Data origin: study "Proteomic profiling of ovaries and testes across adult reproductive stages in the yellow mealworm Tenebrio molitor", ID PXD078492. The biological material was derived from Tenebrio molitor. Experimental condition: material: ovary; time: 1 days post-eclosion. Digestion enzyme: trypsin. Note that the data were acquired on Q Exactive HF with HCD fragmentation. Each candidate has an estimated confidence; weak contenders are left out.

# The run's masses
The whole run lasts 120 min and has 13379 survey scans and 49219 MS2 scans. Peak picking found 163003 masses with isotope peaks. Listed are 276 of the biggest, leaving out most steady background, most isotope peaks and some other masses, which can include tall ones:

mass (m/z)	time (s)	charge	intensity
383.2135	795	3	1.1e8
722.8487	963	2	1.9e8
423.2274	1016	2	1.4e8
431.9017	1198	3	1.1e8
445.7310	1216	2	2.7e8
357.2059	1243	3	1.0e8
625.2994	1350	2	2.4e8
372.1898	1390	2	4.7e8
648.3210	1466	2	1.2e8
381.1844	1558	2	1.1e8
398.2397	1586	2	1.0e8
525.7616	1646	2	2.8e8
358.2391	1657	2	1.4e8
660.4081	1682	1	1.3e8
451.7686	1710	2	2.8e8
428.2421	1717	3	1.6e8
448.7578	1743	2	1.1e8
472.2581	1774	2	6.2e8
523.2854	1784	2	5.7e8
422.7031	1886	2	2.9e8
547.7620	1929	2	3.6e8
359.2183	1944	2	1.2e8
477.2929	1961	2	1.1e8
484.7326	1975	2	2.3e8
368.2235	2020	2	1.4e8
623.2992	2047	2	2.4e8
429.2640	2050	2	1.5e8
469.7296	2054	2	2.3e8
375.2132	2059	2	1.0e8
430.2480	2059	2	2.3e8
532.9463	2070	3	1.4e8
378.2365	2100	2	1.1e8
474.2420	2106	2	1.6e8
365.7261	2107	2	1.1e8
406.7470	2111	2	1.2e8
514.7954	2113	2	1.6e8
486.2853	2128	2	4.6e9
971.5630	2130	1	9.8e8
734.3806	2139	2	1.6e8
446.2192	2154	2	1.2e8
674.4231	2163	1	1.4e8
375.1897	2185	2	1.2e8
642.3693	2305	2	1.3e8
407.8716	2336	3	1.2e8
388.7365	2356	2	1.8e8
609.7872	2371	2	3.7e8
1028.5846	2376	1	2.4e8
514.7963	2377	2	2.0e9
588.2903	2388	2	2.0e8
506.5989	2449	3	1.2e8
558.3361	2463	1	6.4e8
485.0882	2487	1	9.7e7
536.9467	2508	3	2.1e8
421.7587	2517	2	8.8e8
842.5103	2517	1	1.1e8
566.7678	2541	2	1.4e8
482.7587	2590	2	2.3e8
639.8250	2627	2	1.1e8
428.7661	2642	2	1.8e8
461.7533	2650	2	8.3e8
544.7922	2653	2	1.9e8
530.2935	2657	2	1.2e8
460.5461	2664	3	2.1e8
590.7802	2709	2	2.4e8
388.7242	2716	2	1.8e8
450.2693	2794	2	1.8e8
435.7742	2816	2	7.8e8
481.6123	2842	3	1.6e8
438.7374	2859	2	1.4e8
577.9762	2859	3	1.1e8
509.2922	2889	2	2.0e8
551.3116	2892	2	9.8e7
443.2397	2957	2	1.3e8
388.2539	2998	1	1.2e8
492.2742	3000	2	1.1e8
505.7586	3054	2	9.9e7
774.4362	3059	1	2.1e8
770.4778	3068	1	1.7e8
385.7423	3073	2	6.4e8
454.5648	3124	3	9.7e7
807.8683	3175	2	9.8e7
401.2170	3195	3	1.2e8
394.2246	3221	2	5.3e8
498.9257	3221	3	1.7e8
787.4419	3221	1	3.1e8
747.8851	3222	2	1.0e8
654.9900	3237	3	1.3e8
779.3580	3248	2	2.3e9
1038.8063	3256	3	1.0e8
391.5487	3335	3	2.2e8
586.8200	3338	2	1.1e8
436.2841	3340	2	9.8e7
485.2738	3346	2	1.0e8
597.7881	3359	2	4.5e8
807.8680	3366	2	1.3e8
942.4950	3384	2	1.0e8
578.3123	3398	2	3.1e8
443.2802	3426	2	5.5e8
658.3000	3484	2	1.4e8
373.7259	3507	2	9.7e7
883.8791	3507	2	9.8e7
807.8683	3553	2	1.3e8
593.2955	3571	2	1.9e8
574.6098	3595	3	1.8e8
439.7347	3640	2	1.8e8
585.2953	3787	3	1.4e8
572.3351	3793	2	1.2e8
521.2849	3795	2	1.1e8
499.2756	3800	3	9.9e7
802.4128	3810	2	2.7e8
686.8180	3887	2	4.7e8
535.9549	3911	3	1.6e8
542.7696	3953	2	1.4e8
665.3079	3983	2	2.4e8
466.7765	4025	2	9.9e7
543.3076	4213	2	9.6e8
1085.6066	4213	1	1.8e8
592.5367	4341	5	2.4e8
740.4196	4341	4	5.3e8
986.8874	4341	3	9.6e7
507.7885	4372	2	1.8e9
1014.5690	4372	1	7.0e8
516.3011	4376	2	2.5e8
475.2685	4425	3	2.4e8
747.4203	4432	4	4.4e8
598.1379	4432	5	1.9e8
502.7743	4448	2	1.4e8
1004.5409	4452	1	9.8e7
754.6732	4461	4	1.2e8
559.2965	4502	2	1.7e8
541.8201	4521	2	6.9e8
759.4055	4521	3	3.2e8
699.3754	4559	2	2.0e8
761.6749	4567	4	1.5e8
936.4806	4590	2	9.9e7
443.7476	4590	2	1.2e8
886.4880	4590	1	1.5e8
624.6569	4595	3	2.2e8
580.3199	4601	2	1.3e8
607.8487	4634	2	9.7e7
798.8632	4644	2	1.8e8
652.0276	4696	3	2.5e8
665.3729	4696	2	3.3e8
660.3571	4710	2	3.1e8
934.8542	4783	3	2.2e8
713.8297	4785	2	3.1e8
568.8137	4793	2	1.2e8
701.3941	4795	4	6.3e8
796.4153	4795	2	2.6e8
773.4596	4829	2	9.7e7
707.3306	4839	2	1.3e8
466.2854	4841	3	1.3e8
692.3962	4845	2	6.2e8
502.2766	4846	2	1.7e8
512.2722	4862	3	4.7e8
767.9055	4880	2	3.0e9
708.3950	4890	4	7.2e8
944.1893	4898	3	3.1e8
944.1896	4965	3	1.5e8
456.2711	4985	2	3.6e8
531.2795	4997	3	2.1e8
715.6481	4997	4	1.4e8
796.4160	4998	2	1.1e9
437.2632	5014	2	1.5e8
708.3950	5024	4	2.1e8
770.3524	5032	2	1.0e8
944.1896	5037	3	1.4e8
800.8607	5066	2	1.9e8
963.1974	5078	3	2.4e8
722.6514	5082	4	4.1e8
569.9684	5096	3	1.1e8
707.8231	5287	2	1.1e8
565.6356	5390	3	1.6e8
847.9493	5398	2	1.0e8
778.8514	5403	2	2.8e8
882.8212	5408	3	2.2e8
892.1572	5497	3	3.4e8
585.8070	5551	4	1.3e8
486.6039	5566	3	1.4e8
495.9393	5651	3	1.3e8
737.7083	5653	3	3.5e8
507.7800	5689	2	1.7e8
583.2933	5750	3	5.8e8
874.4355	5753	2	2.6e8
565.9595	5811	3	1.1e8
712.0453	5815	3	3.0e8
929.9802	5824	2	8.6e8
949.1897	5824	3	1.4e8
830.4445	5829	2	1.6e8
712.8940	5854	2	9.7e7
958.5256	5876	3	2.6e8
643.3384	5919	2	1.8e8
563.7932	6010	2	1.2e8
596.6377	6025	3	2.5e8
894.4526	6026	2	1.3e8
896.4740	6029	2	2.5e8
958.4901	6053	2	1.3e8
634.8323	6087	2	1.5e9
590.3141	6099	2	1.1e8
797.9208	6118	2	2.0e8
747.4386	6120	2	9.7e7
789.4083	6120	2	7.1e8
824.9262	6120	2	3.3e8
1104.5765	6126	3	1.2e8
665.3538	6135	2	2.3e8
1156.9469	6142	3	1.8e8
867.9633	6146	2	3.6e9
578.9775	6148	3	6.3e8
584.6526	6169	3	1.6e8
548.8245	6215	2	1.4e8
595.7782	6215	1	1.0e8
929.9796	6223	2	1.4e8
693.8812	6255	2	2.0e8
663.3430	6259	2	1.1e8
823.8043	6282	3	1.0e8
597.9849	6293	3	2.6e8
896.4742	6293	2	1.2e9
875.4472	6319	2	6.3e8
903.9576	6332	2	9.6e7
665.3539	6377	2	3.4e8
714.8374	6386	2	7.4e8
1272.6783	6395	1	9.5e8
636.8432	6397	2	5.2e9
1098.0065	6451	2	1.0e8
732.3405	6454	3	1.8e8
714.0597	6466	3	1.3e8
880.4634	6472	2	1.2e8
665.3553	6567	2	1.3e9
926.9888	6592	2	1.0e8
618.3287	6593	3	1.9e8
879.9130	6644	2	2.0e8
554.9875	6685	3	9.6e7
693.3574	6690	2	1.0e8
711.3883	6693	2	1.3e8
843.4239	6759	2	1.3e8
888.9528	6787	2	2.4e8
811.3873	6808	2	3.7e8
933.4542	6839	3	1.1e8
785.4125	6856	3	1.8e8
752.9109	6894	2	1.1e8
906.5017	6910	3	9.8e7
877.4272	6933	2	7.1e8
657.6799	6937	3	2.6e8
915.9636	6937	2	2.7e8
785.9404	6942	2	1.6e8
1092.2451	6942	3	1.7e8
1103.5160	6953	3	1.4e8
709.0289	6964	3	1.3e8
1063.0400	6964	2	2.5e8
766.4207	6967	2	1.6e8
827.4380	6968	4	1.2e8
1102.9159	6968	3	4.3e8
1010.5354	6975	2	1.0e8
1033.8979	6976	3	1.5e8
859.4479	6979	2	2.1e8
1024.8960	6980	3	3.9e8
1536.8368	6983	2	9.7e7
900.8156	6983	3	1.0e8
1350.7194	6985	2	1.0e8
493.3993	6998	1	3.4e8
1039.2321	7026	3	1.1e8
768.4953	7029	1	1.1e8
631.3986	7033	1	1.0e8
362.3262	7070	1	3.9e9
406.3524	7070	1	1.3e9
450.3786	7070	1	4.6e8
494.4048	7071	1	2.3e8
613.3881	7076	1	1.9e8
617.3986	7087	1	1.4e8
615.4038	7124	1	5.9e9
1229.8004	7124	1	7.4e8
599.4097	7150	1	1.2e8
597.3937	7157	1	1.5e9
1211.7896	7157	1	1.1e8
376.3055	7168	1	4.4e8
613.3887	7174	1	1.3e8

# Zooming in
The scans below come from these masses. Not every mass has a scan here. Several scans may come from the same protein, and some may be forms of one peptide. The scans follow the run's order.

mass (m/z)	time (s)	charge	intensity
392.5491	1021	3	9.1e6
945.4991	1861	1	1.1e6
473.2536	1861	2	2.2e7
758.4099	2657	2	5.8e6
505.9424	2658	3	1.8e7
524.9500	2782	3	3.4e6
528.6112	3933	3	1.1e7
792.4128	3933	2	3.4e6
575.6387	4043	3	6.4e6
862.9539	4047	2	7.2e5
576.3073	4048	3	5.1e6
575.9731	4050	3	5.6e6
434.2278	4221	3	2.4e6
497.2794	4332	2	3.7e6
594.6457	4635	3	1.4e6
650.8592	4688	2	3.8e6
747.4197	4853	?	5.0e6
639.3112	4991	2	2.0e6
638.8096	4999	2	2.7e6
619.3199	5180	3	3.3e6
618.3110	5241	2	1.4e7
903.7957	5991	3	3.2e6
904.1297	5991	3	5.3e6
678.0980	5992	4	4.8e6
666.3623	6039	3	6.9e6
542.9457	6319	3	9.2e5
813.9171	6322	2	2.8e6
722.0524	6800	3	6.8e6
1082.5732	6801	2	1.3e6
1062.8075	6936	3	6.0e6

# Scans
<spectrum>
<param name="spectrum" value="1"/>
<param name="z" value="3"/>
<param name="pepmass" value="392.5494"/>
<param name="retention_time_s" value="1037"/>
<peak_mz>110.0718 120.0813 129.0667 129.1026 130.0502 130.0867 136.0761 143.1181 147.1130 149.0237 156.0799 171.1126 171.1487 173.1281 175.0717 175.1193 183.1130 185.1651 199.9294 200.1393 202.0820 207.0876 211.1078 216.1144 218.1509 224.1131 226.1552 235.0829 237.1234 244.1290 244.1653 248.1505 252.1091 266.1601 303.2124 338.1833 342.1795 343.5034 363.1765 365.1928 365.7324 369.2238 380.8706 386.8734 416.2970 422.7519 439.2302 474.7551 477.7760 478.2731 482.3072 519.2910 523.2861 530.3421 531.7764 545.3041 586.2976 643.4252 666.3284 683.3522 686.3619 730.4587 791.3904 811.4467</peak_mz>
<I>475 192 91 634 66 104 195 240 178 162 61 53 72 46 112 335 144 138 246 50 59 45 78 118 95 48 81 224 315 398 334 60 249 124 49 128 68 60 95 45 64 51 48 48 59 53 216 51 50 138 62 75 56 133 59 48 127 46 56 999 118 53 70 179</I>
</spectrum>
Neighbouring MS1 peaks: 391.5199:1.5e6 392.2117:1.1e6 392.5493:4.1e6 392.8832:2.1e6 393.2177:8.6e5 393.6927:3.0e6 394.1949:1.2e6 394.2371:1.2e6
What it could be:
  LNHKPFTYR - near certain, 99%
Fragment matches:
110.0718	Imm-H
120.0813	Imm-F
136.0761	Imm-Y
175.1193	y1
200.1393	a2
211.1078	b2-NH3
338.1833	y2
342.1795	y5²⁺
365.1928	b3
386.8734	prec-NH3³⁺
439.2302	y3
474.7551	y7²⁺
531.7764	y8²⁺
586.2976	y4
666.3284	y5-NH3
683.3522	y5
811.4467	y6

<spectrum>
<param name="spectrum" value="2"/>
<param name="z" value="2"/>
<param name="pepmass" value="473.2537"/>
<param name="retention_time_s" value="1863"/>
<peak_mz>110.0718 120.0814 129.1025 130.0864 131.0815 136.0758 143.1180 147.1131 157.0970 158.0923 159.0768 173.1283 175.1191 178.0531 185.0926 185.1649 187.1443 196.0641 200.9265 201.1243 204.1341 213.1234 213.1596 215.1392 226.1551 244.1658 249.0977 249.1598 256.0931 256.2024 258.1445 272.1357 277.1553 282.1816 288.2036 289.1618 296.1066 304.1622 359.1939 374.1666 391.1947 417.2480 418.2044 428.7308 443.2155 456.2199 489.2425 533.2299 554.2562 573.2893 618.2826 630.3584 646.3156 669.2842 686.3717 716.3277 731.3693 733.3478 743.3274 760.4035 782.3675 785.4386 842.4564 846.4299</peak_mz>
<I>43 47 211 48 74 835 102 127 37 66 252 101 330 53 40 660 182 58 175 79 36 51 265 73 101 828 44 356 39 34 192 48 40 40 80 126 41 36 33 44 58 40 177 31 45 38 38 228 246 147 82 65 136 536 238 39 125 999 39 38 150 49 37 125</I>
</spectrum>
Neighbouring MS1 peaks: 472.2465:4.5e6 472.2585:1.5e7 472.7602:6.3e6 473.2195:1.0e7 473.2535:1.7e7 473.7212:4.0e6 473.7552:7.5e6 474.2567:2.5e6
What it could be:
  VLSIDENR - near certain, 99%
Fragment matches:
158.0923	y1-NH3
175.1191	y1
185.1649	a2
213.1596	b2
272.1357	y2-NH3
282.1816	b3-H2O
289.1618	y2
418.2044	y3
533.2299	y4
646.3156	y5
716.3277	y6-NH3
733.3478	y6
846.4299	y7
Looks chimeric with: TGVLVDDPK/2 at m/z 472.26, with y1 147.1131, b2 159.0768, y2 244.1658, b3 258.1445, y3 359.1939, y5 573.2893, y6 686.3717, y7 785.4386, y8 842.4564

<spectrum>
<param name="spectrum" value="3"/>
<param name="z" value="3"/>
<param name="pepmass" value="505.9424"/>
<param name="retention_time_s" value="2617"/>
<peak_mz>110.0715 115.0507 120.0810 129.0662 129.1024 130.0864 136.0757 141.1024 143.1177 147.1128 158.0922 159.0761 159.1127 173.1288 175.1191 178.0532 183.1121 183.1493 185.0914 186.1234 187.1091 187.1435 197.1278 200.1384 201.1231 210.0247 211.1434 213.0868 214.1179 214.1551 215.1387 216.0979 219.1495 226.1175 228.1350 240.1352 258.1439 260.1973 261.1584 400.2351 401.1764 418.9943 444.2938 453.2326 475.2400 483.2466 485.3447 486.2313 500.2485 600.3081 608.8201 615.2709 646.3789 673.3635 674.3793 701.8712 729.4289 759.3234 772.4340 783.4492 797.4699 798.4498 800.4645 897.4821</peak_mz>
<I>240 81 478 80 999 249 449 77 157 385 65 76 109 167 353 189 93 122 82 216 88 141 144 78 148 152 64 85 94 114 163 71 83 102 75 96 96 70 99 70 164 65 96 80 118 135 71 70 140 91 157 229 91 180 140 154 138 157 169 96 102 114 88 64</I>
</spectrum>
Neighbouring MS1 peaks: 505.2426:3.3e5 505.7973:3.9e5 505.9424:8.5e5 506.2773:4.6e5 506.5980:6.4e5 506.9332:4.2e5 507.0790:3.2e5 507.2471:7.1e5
What it could be:
  ISVNSDKVNDAVVR - near certain, 99%
Fragment matches:
158.0922	y1-NH3
173.1288	a2
175.1191	y1
183.1121	b2-H2O
201.1231	b2
444.2938	y4
600.3081	y11-NH3²⁺
608.8201	y11²⁺
673.3635	y6
701.8712	y13²⁺
772.4340	y7

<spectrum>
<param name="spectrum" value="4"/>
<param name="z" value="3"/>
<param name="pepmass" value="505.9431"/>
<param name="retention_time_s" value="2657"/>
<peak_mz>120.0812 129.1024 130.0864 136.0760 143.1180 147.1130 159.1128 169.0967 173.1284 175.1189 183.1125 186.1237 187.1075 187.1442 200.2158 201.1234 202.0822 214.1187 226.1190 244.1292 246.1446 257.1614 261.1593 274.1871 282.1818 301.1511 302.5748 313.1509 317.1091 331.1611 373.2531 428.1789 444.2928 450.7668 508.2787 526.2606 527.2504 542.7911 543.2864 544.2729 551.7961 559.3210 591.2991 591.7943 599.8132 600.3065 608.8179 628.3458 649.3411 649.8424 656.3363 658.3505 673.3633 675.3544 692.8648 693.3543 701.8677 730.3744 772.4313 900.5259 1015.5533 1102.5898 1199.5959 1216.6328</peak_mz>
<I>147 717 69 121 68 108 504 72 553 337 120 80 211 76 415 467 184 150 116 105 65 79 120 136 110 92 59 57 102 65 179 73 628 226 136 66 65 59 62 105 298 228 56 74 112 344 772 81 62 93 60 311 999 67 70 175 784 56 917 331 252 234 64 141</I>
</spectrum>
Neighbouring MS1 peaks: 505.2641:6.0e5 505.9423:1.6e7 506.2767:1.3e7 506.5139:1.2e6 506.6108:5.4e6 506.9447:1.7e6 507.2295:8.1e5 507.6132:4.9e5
Same precursor as scan 3. Recurring here: that scan's b2, y1, y4, y6, y7, y11²⁺ and y13²⁺.
What it could be:
  ISVNSDKVNDAVVR - near certain, 99%
Fragment matches:
159.1128	internal SV-CO
169.0967	internal SV-H2O
173.1284	a2
175.1189	y1
183.1125	b2-H2O
186.1237	internal VN-CO
187.1075	internal SV
201.1234	b2
202.0822	internal NS
214.1187	internal VN
244.1292	internal DK
257.1614	y2-NH3
274.1871	y2
282.1818	b3-H2O
301.1511	internal SVN
313.1509	internal SDK-H2O
317.1091	internal NSD
331.1611	internal SDK
373.2531	y3
444.2928	y4
450.7668	y8²⁺
508.2787	y9²⁺
542.7911	y10-H2O²⁺
543.2864	y10-NH3²⁺
551.7961	y10²⁺
559.3210	y5
599.8132	y11-H2O²⁺
600.3065	y11-NH3²⁺
608.8179	y11²⁺
649.3411	y12-H2O²⁺
649.8424	y12-NH3²⁺
656.3363	y6-NH3
658.3505	y12²⁺
673.3633	y6
692.8648	y13-H2O²⁺
693.3543	y13-NH3²⁺
701.8677	y13²⁺
772.4313	y7
900.5259	y8
1015.5533	y9
1102.5898	y10
1199.5959	y11-NH3
1216.6328	y11

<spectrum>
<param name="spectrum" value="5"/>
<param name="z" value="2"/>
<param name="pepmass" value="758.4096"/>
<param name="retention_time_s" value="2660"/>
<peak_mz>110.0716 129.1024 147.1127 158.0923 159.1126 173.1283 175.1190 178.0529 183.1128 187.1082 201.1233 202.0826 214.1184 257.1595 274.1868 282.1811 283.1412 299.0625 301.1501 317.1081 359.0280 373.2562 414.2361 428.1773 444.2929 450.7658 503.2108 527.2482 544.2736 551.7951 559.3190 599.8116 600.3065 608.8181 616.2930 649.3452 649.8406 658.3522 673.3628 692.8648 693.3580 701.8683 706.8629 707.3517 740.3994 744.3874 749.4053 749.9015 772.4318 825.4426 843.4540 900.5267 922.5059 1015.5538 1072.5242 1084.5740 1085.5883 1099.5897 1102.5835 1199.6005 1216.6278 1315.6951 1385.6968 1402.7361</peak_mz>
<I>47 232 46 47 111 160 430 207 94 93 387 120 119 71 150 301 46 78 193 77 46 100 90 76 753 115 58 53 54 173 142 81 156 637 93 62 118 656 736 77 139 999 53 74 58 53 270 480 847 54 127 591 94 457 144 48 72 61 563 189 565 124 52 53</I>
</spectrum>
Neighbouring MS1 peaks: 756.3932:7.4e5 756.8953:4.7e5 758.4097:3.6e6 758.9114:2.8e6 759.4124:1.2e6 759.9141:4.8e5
The same neutral mass as scan 3, at another charge. The peaks in common include scan 3's b2, y1, y4, y6, y7, y11²⁺ and y13²⁺.
What it could be:
  ISVNSDKVNDAVVR - near certain, 99%
Fragment matches:
158.0923	y1-NH3
159.1126	internal SV-CO
173.1283	a2
175.1190	y1
183.1128	b2-H2O
187.1082	internal SV
201.1233	b2
202.0826	internal NS
214.1184	internal VN
257.1595	y2-NH3
274.1868	y2
282.1811	b3-H2O
283.1412	internal SVN-H2O
301.1501	internal SVN
317.1081	internal NSD
373.2562	y3
414.2361	b4
444.2929	y4
450.7658	y8²⁺
551.7951	y10²⁺
559.3190	y5
599.8116	y11-H2O²⁺
600.3065	y11-NH3²⁺
608.8181	y11²⁺
616.2930	b6
649.3452	y12-H2O²⁺
649.8406	y12-NH3²⁺
658.3522	y12²⁺
673.3628	y6
692.8648	y13-H2O²⁺
693.3580	y13-NH3²⁺
701.8683	y13²⁺
744.3874	b7
749.4053	prec-H2O²⁺
749.9015	prec-NH3²⁺
772.4318	y7
825.4426	b8-H2O
843.4540	b8
900.5267	y8
1015.5538	y9
1072.5242	b10
1084.5740	y10-H2O
1102.5835	y10
1199.6005	y11-NH3
1216.6278	y11
1315.6951	y12
1385.6968	y13-NH3
1402.7361	y13

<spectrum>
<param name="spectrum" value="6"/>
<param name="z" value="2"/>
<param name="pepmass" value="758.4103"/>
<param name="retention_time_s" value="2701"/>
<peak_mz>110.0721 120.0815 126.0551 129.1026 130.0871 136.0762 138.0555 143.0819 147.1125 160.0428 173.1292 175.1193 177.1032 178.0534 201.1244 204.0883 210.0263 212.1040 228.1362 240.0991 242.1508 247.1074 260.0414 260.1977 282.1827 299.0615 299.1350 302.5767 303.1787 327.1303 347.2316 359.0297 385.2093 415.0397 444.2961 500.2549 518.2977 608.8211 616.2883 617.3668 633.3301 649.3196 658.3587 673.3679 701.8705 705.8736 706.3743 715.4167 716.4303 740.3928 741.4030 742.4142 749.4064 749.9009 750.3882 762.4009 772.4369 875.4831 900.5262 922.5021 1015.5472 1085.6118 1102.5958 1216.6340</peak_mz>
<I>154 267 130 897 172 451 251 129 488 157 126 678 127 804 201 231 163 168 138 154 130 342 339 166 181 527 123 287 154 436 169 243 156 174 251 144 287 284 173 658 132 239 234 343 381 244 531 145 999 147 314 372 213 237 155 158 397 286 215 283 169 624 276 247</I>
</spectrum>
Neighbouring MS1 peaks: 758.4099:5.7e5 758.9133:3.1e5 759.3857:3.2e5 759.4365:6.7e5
Same neutral mass as scan 3, at another charge. Recurring here: that scan's b2, y1, y4, y6, y7, y11²⁺ and y13²⁺.
What it could be:
  ISVNSDKVNDAVVR - near certain, 99%
Fragment matches:
173.1292	a2
175.1193	y1
201.1244	b2
282.1827	b3-H2O
385.2093	internal DAVV
444.2961	y4
608.8211	y11²⁺
616.2883	b6
658.3587	y12²⁺
673.3679	y6
701.8705	y13²⁺
749.4064	prec-H2O²⁺
749.9009	prec-NH3²⁺
772.4369	y7
900.5262	y8
1015.5472	y9
1102.5958	y10
1216.6340	y11

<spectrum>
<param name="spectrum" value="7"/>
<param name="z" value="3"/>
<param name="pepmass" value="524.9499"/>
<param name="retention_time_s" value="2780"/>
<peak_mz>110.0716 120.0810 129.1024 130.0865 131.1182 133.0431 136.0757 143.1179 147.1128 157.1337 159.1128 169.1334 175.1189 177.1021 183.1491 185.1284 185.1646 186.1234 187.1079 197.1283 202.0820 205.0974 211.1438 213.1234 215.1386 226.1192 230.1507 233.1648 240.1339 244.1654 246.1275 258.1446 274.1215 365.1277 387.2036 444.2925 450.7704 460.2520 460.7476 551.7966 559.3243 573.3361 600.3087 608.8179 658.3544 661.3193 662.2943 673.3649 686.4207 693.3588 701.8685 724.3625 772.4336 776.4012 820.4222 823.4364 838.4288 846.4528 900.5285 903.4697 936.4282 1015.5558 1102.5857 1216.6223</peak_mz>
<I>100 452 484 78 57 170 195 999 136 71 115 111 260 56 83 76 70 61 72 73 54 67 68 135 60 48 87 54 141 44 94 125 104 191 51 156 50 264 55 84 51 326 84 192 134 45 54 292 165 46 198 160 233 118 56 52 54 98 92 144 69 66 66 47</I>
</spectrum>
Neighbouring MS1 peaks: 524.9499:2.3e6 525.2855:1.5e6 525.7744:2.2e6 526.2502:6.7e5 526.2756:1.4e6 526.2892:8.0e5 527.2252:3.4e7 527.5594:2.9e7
Compared with scan 4, this peptide measures about 57.02 Da heavier. Recurring here: scan 4's y8²⁺, y9, y10, y10²⁺, y11, y11²⁺, y12²⁺ and y13²⁺. Shifted by that mass: that scan's b2 to 258.1446.
What it could be:
  (cam)-ISVNSDKVNDAVVR - likely, 80%
  anything else - long shot, 20%
Fragment matches:
143.1179	a1
159.1128	internal SV-CO
175.1189	y1
187.1079	internal SV
202.0820	internal NS
230.1507	a2
240.1339	b2-H2O
258.1446	b2
444.2925	y4
450.7704	y8²⁺
551.7966	y10²⁺
559.3243	y5
600.3087	y11-NH3²⁺
608.8179	y11²⁺
658.3544	y12²⁺
673.3649	y6
693.3588	y13-NH3²⁺
701.8685	y13²⁺
772.4336	y7
900.5285	y8
1015.5558	y9
1102.5857	y10
1216.6223	y11

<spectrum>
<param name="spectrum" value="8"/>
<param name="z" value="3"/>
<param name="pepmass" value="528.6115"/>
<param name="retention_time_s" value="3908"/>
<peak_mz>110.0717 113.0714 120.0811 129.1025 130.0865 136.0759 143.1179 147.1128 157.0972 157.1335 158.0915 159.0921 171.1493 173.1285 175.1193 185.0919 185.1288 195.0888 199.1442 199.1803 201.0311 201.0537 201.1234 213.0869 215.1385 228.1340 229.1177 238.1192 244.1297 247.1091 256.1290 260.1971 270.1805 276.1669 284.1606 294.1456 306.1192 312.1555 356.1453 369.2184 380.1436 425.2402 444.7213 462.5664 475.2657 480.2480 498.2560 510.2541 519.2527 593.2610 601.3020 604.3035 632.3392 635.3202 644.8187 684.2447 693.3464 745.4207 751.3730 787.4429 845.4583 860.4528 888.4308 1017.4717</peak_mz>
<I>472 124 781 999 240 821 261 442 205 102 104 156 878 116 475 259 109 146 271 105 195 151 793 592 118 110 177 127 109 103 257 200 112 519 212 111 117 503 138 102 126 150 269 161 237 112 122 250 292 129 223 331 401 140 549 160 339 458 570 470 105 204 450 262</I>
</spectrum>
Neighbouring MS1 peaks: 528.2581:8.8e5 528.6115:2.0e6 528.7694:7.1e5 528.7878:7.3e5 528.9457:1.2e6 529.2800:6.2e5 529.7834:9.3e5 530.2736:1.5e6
What it could be:
  VVPSALEHFETAQR - near certain, 99%
Fragment matches:
110.0717	Imm-H
120.0811	Imm-F
158.0915	y1-NH3
171.1493	a2
175.1193	y1
199.1442	b2
238.1192	internal PSA-H2O
256.1290	internal PSA
284.1606	internal VPS
294.1456	y5-NH3²⁺
444.7213	y7²⁺
462.5664	y12³⁺
475.2657	y4
498.2560	internal PSALE
601.3020	y10²⁺
604.3035	y5
644.8187	y11²⁺
693.3464	y12²⁺
751.3730	y6
888.4308	y7
1017.4717	y8

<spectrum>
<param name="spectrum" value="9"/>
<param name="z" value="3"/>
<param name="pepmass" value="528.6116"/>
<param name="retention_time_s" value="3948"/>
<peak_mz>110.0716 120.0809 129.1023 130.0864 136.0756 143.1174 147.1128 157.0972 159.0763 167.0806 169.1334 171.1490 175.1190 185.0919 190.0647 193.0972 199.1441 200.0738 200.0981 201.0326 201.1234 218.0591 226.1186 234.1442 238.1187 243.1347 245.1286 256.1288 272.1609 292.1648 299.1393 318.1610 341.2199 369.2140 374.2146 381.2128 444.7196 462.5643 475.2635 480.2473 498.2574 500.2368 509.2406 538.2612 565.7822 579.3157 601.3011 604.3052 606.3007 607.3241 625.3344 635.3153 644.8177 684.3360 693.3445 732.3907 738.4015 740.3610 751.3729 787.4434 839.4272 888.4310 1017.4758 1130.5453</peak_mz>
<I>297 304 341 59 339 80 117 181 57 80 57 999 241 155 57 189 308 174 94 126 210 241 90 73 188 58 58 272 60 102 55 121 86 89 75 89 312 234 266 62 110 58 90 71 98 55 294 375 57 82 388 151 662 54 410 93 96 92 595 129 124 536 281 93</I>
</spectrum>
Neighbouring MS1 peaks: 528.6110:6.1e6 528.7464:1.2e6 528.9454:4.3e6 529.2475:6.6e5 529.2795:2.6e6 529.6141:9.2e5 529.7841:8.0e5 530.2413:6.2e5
Same precursor as scan 8. The peaks in common include that scan's y6, y7, y7²⁺, y8, y10²⁺, y11²⁺, y12²⁺ and y12³⁺.
What it could be:
  VVPSALEHFETAQR - near certain, 99%
Fragment matches:
110.0716	Imm-H
120.0809	Imm-F
157.0972	internal PS-CO
159.0763	internal SA
167.0806	internal PS-H2O
171.1490	a2
175.1190	y1
185.0919	internal PS
199.1441	b2
238.1187	internal PSA-H2O
243.1347	internal LE
256.1288	internal PSA
272.1609	internal SAL
369.2140	internal PSAL
374.2146	y3
444.7196	y7²⁺
462.5643	y12³⁺
475.2635	y4
498.2574	internal PSALE
500.2368	y8-H2O²⁺
509.2406	y8²⁺
565.7822	y9²⁺
601.3011	y10²⁺
604.3052	y5
635.3153	internal PSALEH
644.8177	y11²⁺
684.3360	y12-H2O²⁺
693.3445	y12²⁺
751.3729	y6
888.4310	y7
1017.4758	y8
Looks chimeric with: GC(cam)VDPFFSK/2 at m/z 528.74, with y1 147.1128, b2 218.0591, y2 234.1442, y3 381.2128, y5 625.3344, y6 740.3610, y7 839.4272

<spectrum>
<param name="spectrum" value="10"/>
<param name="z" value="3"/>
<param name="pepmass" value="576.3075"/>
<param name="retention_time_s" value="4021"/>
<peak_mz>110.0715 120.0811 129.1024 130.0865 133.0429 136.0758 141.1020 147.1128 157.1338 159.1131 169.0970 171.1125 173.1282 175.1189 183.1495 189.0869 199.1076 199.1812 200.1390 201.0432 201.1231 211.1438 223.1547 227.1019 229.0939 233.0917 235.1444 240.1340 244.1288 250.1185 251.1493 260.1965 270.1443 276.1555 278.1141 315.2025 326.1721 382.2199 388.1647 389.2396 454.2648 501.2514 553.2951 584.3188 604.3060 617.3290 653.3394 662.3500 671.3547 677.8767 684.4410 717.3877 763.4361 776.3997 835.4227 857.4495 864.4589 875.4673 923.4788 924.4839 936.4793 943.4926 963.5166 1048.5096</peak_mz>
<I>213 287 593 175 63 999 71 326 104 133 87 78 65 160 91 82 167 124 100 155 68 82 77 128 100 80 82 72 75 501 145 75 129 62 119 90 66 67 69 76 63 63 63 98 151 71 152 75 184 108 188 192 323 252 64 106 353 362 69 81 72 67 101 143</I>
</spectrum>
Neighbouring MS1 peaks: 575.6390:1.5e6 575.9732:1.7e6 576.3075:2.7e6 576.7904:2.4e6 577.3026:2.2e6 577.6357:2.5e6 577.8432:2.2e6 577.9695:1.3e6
What it could be:
  HLLGYSYQPLDKYK picked at isotope +2 - very likely, 90%
Fragment matches:
110.0715	Imm-H
129.1024	y1-H2O
130.0865	y1-NH3
136.0758	Imm-Y
147.1128	y1
223.1547	a2
251.1493	b2
326.1721	internal PLD
382.2199	y6²⁺
454.2648	internal PLDK
553.2951	y4
584.3188	b5
617.3290	internal PLDKY
653.3394	b6-H2O
671.3547	b6
763.4361	y6

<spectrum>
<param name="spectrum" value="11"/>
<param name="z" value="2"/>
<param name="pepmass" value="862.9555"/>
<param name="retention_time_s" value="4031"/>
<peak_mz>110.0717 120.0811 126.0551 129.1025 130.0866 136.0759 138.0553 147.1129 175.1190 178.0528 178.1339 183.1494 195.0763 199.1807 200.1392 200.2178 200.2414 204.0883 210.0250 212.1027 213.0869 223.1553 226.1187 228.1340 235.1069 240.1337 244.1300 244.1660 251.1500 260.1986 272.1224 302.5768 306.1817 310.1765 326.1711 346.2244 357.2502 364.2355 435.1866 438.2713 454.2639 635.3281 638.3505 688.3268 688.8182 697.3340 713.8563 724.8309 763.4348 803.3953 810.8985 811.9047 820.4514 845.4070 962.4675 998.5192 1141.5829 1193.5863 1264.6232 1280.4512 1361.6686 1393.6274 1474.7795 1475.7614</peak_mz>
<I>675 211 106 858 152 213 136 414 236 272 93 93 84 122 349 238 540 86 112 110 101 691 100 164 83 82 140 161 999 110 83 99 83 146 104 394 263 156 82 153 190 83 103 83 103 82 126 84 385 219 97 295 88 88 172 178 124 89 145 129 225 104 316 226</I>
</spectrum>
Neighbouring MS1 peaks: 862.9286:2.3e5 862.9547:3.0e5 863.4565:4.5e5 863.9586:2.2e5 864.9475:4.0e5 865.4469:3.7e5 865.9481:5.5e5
What it could be:
  HLLGYSYQPLDKYK - near certain, 99%
Fragment matches:
110.0717	Imm-H
129.1025	y1-H2O
130.0866	y1-NH3
136.0759	Imm-Y
147.1129	y1
223.1553	a2
226.1187	internal QP
244.1300	internal DK
251.1500	b2
310.1765	y2
326.1711	internal PLD
346.2244	b3-H2O
364.2355	b3
438.2713	y3
454.2639	internal PLDK
763.4348	y6
962.4675	b8
1141.5829	y9
1361.6686	y11

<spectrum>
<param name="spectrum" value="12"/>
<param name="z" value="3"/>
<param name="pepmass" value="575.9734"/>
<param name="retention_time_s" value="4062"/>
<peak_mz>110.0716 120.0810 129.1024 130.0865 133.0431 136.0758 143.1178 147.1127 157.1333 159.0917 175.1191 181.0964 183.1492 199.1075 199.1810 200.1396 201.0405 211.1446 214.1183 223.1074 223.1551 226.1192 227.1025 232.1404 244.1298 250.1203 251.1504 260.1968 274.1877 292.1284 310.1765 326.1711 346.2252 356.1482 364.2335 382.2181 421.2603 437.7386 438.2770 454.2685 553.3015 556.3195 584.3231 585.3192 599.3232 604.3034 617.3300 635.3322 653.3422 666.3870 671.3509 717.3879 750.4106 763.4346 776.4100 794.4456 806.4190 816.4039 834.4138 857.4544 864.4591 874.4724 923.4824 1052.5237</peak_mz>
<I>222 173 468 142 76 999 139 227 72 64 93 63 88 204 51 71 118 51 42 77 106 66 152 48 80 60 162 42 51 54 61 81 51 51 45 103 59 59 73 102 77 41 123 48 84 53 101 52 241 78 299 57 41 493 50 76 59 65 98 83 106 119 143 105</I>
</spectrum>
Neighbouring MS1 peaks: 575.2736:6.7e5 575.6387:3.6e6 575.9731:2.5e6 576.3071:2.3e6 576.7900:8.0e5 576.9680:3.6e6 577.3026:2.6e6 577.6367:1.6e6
What it could be:
  HLLGYSYQPLDKYK picked at isotope +1 - near certain, 99%
Fragment matches:
110.0716	Imm-H
129.1024	y1-H2O
130.0865	y1-NH3
136.0758	Imm-Y
147.1127	y1
183.1492	internal PL-CO
211.1446	internal PL
223.1551	a2
226.1192	internal QP
244.1298	internal DK
251.1504	b2
292.1284	internal YQ
310.1765	y2
326.1711	internal PLD
346.2252	b3-H2O
364.2335	b3
382.2181	y6²⁺
421.2603	b4
437.7386	y7-NH3²⁺
438.2770	y3
454.2685	internal PLDK
553.3015	y4
584.3231	b5
617.3300	internal PLDKY
653.3422	b6-H2O
666.3870	y5
671.3509	b6
763.4346	y6
806.4190	a7
816.4039	b7-H2O
834.4138	b7
874.4724	y7-NH3

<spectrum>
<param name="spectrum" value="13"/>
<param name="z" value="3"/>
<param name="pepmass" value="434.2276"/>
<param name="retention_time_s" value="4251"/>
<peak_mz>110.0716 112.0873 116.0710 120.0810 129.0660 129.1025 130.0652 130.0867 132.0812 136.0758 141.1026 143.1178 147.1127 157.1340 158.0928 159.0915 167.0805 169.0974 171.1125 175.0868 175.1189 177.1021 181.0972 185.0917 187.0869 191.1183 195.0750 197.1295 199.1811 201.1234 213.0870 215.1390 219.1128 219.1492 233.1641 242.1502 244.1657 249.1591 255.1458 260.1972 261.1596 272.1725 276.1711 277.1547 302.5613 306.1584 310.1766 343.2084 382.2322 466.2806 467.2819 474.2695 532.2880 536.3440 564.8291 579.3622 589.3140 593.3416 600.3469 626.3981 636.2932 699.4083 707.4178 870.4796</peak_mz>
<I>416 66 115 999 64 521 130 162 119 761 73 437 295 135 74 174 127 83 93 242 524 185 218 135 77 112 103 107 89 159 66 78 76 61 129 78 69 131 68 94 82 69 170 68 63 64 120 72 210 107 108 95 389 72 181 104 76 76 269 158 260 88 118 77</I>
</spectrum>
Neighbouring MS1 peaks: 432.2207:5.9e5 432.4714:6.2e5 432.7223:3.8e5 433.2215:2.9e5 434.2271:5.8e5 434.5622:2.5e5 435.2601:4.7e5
What it could be:
  DPAFYQLYKR - near certain, 99%
Fragment matches:
112.0873	Imm-R-NH3
120.0810	Imm-F
136.0758	Imm-Y
158.0928	y1-NH3
175.1189	y1
185.0917	a2
195.0750	b2-H2O
213.0870	b2
466.2806	y3
579.3622	y4
707.4178	y5
870.4796	y6

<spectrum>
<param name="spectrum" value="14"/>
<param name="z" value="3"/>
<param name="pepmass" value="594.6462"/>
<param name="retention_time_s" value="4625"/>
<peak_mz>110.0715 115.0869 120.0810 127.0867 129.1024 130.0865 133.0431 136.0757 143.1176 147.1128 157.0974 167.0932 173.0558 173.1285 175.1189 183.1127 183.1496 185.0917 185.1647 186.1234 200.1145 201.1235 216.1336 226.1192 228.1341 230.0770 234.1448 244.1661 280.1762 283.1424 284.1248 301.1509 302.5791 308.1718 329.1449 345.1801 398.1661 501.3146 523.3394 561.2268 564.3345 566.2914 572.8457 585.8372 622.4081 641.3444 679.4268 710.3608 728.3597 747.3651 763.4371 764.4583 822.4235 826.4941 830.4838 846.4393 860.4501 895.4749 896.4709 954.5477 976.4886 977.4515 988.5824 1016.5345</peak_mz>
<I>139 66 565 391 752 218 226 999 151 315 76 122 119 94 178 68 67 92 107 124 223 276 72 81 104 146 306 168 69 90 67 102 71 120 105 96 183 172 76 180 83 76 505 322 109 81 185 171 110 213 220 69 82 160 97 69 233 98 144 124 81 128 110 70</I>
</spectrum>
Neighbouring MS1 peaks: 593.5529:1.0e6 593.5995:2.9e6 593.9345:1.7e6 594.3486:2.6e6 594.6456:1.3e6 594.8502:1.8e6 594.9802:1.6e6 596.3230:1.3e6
What it could be:
  (cam)-HLLGYSYQPLDKYK - long shot, 25%
  H(cam)LLGYSYQPLDKYK - long shot, 15%
  anything else - toss-up, 60%
Fragment matches, taking the likeliest candidate:
110.0715	Imm-H
129.1024	y1-H2O
130.0865	y1-NH3
136.0757	Imm-Y
147.1128	y1
167.0932	a1
280.1762	a2
308.1718	b2
641.3444	b5
710.3608	b6-H2O
728.3597	b6
763.4371	y6

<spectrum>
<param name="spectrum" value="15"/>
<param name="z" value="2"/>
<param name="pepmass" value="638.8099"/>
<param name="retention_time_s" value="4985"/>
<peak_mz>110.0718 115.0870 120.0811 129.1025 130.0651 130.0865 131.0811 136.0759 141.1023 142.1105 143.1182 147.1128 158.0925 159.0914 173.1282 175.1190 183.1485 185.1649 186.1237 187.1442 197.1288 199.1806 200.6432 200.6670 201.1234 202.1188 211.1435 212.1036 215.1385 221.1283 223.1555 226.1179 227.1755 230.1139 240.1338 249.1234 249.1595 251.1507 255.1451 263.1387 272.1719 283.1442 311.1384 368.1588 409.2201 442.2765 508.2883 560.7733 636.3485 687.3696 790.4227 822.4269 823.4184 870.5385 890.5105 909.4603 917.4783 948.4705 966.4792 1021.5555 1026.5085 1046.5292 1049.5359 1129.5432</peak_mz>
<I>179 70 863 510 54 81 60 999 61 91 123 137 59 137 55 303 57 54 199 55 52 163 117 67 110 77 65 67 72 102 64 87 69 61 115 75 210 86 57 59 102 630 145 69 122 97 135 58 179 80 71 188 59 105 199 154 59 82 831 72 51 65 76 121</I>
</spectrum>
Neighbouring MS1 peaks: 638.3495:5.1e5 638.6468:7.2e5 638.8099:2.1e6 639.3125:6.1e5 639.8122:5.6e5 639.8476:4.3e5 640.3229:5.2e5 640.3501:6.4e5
What it could be:
  FYGSWQVYAR - near certain, 99%
Fragment matches:
120.0811	Imm-F
136.0759	Imm-Y
158.0925	y1-NH3
159.0914	Imm-W
175.1190	y1
263.1387	internal VY
283.1442	a2
311.1384	b2
368.1588	b3
409.2201	y3
508.2883	y4
636.3485	y5
822.4269	y6
909.4603	y7
948.4705	y8-H2O
966.4792	y8
1129.5432	y9

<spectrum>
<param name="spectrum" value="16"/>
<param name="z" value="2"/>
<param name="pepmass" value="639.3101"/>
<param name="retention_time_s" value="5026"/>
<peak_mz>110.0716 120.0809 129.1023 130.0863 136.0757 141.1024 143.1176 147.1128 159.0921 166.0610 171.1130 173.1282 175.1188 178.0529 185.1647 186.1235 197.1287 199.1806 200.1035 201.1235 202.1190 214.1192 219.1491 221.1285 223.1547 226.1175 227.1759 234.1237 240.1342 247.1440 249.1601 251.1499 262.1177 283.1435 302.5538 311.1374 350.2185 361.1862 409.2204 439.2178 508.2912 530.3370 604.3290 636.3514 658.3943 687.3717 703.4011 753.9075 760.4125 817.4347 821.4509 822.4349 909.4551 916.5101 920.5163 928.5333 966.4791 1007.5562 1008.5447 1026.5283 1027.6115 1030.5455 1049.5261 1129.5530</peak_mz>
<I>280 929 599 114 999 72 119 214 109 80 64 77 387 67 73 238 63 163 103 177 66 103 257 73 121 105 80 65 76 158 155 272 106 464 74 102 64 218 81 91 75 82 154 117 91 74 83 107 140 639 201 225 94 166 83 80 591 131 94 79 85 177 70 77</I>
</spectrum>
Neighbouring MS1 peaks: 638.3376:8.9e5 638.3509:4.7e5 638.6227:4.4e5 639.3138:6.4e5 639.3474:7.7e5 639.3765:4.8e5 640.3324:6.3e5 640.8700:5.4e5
What it could be:
  FYGSWQVYAR picked at isotope +1 - near certain, 99%
Fragment matches:
120.0809	Imm-F
136.0757	Imm-Y
159.0921	Imm-W
175.1188	y1
283.1435	a2
311.1374	b2
409.2204	y3
508.2912	y4
636.3514	y5
822.4349	y6
909.4551	y7
966.4791	y8
1129.5530	y9

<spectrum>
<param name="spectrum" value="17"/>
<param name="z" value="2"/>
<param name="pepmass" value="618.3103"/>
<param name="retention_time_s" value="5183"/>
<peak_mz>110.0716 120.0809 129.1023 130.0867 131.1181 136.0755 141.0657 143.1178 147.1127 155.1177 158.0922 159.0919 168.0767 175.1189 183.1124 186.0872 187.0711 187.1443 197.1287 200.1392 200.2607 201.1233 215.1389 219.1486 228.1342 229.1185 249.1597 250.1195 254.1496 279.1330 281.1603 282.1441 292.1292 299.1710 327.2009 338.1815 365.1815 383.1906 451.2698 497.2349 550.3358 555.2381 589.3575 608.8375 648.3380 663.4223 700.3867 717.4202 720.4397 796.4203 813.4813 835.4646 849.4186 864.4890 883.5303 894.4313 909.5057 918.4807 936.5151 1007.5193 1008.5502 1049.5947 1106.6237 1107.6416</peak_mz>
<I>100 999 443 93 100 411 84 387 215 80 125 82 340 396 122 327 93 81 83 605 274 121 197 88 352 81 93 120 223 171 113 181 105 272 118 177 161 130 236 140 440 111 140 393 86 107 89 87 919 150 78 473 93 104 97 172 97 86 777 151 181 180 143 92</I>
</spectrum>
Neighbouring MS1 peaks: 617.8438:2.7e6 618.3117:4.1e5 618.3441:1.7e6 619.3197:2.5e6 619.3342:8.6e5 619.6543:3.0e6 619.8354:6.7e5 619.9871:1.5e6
What it could be: no confident match

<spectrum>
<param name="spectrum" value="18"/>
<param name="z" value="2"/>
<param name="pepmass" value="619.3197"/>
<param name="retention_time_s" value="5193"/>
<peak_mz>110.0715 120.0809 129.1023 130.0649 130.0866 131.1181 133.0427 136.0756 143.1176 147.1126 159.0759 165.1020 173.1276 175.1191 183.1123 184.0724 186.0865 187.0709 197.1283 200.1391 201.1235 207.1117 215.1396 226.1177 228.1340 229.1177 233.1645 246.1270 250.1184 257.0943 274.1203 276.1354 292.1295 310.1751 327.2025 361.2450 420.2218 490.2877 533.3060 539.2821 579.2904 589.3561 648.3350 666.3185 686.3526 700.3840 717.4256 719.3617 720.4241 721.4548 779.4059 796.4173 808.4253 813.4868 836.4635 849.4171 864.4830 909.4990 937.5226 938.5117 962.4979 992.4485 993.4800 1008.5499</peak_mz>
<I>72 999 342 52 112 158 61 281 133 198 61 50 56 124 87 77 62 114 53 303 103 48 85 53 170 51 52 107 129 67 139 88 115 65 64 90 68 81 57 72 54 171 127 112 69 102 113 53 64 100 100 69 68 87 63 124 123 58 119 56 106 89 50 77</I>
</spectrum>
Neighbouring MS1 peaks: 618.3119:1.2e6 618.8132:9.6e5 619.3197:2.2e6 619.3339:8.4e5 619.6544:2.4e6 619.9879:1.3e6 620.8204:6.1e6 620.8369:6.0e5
What it could be:
  IC(cam)LYFTQYK picked at isotope +2 - very likely, 90%
Fragment matches:
120.0809	Imm-F
129.1023	y1-H2O
130.0866	y1-NH3
133.0427	Imm-C(cam)
136.0756	Imm-Y
147.1126	y1
246.1270	a2
274.1203	b2
310.1751	y2
420.2218	y3-H2O
539.2821	y4
686.3526	y5
849.4171	y6
962.4979	y7

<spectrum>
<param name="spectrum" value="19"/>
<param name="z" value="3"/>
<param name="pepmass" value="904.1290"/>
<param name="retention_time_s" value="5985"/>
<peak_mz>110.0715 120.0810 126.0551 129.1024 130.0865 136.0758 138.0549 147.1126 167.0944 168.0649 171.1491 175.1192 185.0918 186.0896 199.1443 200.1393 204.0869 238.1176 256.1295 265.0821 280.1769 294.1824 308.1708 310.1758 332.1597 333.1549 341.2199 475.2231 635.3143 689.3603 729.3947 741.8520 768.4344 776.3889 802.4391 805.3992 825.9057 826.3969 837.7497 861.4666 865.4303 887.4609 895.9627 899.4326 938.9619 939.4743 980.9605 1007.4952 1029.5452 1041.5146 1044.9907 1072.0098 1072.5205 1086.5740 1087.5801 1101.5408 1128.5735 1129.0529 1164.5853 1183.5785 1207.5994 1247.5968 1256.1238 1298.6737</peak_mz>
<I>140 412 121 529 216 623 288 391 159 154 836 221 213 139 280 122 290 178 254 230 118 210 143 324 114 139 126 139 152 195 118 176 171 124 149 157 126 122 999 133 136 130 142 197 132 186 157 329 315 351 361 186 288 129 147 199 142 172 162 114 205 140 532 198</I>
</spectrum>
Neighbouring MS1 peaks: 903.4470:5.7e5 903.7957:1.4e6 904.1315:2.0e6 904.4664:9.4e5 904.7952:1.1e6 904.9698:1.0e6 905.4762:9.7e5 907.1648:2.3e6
What it could be:
  VVPSALEHFETAQRDPAFYQLYK picked at isotope +1 - near certain, 99%
Fragment matches:
110.0715	Imm-H
120.0810	Imm-F
129.1024	y1-H2O
130.0865	y1-NH3
136.0758	Imm-Y
147.1126	y1
171.1491	a2
199.1443	b2
238.1176	internal PSA-H2O
256.1295	internal PSA
310.1758	y2
635.3143	internal PSALEH
805.3992	y20³⁺
837.7497	y21³⁺
861.4666	y6
865.4303	y14²⁺
938.9619	y15²⁺
1007.4952	y16²⁺
1029.5452	y8
1072.0098	y17²⁺
1072.5205	y17²⁺ isotope
1128.5735	y18²⁺
1207.5994	y20²⁺
1247.5968	y21-NH3²⁺
1256.1238	y21²⁺

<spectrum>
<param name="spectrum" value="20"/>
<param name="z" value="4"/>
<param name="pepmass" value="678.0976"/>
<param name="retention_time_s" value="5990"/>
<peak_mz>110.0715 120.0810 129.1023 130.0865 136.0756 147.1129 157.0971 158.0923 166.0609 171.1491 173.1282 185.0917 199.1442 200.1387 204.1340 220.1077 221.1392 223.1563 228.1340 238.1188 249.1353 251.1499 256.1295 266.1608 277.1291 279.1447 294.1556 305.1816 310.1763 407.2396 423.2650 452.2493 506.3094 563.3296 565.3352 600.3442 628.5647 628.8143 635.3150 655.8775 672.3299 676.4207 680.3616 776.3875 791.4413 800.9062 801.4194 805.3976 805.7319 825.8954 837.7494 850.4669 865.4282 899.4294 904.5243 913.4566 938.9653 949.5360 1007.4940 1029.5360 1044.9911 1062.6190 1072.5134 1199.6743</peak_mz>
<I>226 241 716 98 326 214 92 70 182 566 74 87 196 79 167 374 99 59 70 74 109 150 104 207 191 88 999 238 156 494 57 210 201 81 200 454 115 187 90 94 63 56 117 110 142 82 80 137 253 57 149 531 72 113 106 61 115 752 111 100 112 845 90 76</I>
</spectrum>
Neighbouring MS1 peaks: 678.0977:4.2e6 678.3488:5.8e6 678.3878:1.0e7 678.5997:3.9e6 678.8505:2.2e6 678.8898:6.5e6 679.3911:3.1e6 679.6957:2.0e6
Relative to scan 9, the neutral mass is about 1125.55 Da heavier. Shared peaks include that scan's b2. Moved by the same mass, divided by the ion's charge: that scan's y7²⁺ to 1007.4940 (y16²⁺ here), y12³⁺ to 837.7494 (y21³⁺ here).
What it could be:
  VVPSALEHFETAQRDPAFYQLYK - near certain, 99%
Fragment matches:
110.0715	Imm-H
120.0810	Imm-F
129.1023	y1-H2O
130.0865	y1-NH3
136.0756	Imm-Y
147.1129	y1
171.1491	a2
199.1442	b2
238.1188	internal PSA-H2O
256.1295	internal PSA
310.1763	y2
423.2650	y3
628.5647	y21⁴⁺
628.8143	y21⁴⁺ isotope
635.3150	internal PSALEH
776.3875	y19³⁺
800.9062	y13²⁺
805.3976	y20³⁺
805.7319	y20³⁺ isotope
837.7494	y21³⁺
865.4282	y14²⁺
938.9653	y15²⁺
1007.4940	y16²⁺
1029.5360	y8

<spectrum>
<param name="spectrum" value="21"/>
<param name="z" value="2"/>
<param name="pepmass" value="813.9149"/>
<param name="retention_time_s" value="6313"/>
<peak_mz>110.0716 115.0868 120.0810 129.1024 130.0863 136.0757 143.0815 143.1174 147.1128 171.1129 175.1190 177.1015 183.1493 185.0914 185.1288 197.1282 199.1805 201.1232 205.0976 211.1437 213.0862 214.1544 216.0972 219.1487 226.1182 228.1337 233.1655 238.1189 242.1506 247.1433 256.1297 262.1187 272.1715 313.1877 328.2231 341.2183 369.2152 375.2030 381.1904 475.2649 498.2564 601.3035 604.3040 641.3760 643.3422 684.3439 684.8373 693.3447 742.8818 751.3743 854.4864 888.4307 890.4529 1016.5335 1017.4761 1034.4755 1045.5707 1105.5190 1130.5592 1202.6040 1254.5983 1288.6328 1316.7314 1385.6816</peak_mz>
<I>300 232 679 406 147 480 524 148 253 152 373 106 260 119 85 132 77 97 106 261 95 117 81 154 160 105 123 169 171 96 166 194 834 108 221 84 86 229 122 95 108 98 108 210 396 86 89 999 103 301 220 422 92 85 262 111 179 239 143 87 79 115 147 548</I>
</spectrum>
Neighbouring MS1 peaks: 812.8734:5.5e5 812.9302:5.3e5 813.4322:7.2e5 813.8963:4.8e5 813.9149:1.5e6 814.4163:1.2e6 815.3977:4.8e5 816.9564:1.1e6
Compared with scan 9, this peptide measures about 43.00 Da heavier. Recurring here: that scan's y1, y4, y5, y6, y7, y8, y10²⁺ and y12²⁺. Shifted by that mass: that scan's b2 to 242.1506.
What it could be:
  (carb)-VVPSALEHFETAQR - very likely, 85%
  anything else - long shot, 15%
Fragment matches:
110.0716	Imm-H
115.0868	a1
120.0810	Imm-F
143.0815	b1
175.1190	y1
185.0914	internal PS
185.1288	internal AL
197.1282	internal VP
214.1544	a2
238.1189	internal PSA-H2O
242.1506	b2
256.1297	internal PSA
369.2152	internal PSAL
475.2649	y4
498.2564	internal PSALE
601.3035	y10²⁺
604.3040	y5
684.3439	y12-H2O²⁺
684.8373	y12-NH3²⁺
693.3447	y12²⁺
742.8818	y13²⁺
751.3743	y6
888.4307	y7
1017.4761	y8
1130.5592	y9
1288.6328	y11
1385.6816	y12

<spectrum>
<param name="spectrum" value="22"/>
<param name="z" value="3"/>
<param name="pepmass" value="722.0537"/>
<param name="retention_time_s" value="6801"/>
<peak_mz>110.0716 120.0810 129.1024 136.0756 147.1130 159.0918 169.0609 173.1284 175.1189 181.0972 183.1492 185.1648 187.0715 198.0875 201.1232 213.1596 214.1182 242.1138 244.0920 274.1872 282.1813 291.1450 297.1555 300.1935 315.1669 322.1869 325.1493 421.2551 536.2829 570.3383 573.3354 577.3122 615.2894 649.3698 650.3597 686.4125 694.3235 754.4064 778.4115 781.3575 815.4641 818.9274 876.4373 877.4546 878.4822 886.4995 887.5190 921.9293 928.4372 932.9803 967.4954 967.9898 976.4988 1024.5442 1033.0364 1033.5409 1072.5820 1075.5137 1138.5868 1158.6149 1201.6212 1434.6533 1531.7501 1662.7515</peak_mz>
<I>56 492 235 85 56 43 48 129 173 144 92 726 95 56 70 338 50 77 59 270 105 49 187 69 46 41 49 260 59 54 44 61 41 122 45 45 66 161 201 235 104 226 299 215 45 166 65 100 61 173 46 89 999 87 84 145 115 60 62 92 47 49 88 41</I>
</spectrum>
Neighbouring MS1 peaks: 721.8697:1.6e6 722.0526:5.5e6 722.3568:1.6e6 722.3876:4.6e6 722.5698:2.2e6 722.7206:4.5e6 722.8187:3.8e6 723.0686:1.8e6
What it could be:
  VLSIDENRVNFVELDVFR - near certain, 99%
Fragment matches:
120.0810	Imm-F
173.1284	internal LS-CO
175.1189	y1
185.1648	a2
201.1232	internal LS
213.1596	b2
214.1182	internal VN
244.0920	internal EN
282.1813	b3-H2O
300.1935	b3
322.1869	y2
421.2551	y3
536.2829	y4
649.3698	y5
754.4064	y12²⁺
778.4115	y6
818.9274	y13²⁺
876.4373	y14²⁺
932.9803	y15²⁺
967.4954	y16-H2O²⁺
967.9898	y16-NH3²⁺
976.4988	y16²⁺
1024.5442	y8
1033.0364	y17²⁺
1033.5409	y17²⁺ isotope
1138.5868	y9

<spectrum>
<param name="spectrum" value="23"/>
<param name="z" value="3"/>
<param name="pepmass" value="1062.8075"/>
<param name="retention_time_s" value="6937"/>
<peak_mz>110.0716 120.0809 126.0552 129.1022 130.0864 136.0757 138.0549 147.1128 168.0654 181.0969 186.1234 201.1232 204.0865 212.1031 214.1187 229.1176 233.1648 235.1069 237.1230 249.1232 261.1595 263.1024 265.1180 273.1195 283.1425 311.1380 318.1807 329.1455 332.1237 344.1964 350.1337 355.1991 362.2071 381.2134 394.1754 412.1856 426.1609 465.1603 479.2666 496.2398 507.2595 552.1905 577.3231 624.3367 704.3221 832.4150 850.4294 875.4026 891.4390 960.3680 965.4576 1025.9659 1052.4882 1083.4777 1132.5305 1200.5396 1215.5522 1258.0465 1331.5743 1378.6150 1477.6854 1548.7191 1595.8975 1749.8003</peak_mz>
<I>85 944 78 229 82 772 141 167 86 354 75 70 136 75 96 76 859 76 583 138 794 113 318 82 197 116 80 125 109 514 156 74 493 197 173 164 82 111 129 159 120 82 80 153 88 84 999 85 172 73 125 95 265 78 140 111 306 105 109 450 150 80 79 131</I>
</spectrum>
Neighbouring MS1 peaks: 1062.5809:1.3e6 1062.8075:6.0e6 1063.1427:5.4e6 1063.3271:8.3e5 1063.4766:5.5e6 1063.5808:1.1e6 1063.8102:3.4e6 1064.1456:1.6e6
What it could be:
  LFTYFDSFDSDVSNAVYYSDPEKDSFK - near certain, 99%
Fragment matches:
120.0809	Imm-F
129.1022	y1-H2O
130.0864	y1-NH3
136.0757	Imm-Y
147.1128	y1
233.1648	a2
235.1069	internal SF
237.1230	internal TY-CO
249.1232	internal FT
261.1595	b2
263.1024	internal FD
265.1180	internal TY
273.1195	internal SNA
283.1425	internal YF-CO
311.1380	internal YF
332.1237	internal FDS-H2O
344.1964	b3-H2O
350.1337	internal FDS
355.1991	internal PEK
362.2071	b3
381.2134	y3
394.1754	internal FTY-H2O
412.1856	internal FTY
465.1603	internal DSFD
496.2398	y4
507.2595	b4-H2O
624.3367	y5
704.3221	internal PEKDSF
832.4150	y7-H2O
850.4294	y7
875.4026	y15²⁺
965.4576	y8
1025.9659	y18²⁺
1052.4882	y9
1083.4777	y19²⁺
1200.5396	y21²⁺
1215.5522	y10
1258.0465	y22²⁺
1331.5743	y23²⁺
1378.6150	y11
1477.6854	y12
1548.7191	y13
1749.8003	y15

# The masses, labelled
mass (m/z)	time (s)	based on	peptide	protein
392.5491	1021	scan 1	LNHKPFTYR	Uncharacterized protein (A0A8J6HC23)
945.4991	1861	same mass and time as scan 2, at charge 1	VLSIDENR	Uncharacterized protein (A0A8J6HC23)
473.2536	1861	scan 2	VLSIDENR	Uncharacterized protein (A0A8J6HC23)
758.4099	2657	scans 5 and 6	ISVNSDKVNDAVVR	Uncharacterized protein (A0A8J6HC23)
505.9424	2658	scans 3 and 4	ISVNSDKVNDAVVR	Uncharacterized protein (A0A8J6HC23)
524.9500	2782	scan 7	(cam)-ISVNSDKVNDAVVR (uncertain)	Uncharacterized protein (A0A8J6HC23), if the peptide is right
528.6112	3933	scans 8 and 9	VVPSALEHFETAQR	Uncharacterized protein (A0A8J6HC23)
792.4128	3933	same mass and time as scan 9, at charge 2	VVPSALEHFETAQR	Uncharacterized protein (A0A8J6HC23)
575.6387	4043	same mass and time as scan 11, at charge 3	HLLGYSYQPLDKYK	Uncharacterized protein (A0A8J6HC23)
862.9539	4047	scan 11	HLLGYSYQPLDKYK	Uncharacterized protein (A0A8J6HC23)
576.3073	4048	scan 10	HLLGYSYQPLDKYK picked at isotope +2	Uncharacterized protein (A0A8J6HC23)
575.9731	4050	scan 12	HLLGYSYQPLDKYK picked at isotope +1	Uncharacterized protein (A0A8J6HC23)
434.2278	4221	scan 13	DPAFYQLYKR	Uncharacterized protein (A0A8J6HC23)
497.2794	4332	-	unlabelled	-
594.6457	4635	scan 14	(cam)-HLLGYSYQPLDKYK (only a guess)	Uncharacterized protein (A0A8J6HC23), if the peptide is right
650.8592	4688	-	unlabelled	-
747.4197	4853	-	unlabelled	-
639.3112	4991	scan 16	FYGSWQVYAR picked at isotope +1	Uncharacterized protein (A0A8J6HC23)
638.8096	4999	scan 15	FYGSWQVYAR	Uncharacterized protein (A0A8J6HC23)
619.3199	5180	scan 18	IC(cam)LYFTQYK picked at isotope +2	Uncharacterized protein (A0A8J6HC23)
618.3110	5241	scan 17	unlabelled	-
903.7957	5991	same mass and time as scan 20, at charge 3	VVPSALEHFETAQRDPAFYQLYK	Uncharacterized protein (A0A8J6HC23)
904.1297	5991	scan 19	VVPSALEHFETAQRDPAFYQLYK picked at isotope +1	Uncharacterized protein (A0A8J6HC23)
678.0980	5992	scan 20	VVPSALEHFETAQRDPAFYQLYK	Uncharacterized protein (A0A8J6HC23)
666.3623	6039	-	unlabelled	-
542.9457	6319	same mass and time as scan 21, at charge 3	(carb)-VVPSALEHFETAQR	Uncharacterized protein (A0A8J6HC23)
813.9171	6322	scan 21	(carb)-VVPSALEHFETAQR	Uncharacterized protein (A0A8J6HC23)
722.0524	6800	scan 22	VLSIDENRVNFVELDVFR	Uncharacterized protein (A0A8J6HC23)
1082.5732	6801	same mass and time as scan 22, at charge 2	VLSIDENRVNFVELDVFR	Uncharacterized protein (A0A8J6HC23)
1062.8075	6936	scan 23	LFTYFDSFDSDVSNAVYYSDPEKDSFK	Uncharacterized protein (A0A8J6HC23)

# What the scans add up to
- Scans 1, 2, 3, 4, 5, 6, 8, 9, 10, 11, 12, 13, 15, 16, 18, 19, 20, 21, 22 and 23: 11 peptides of Uncharacterized protein (GEV33_011200, A0A8J6HC23). These scans cover residues 1112-1168, 1194-1220, 1228-1250 and 1263-1280 of its 1431 residues. Scans 7 and 14 may belong here too.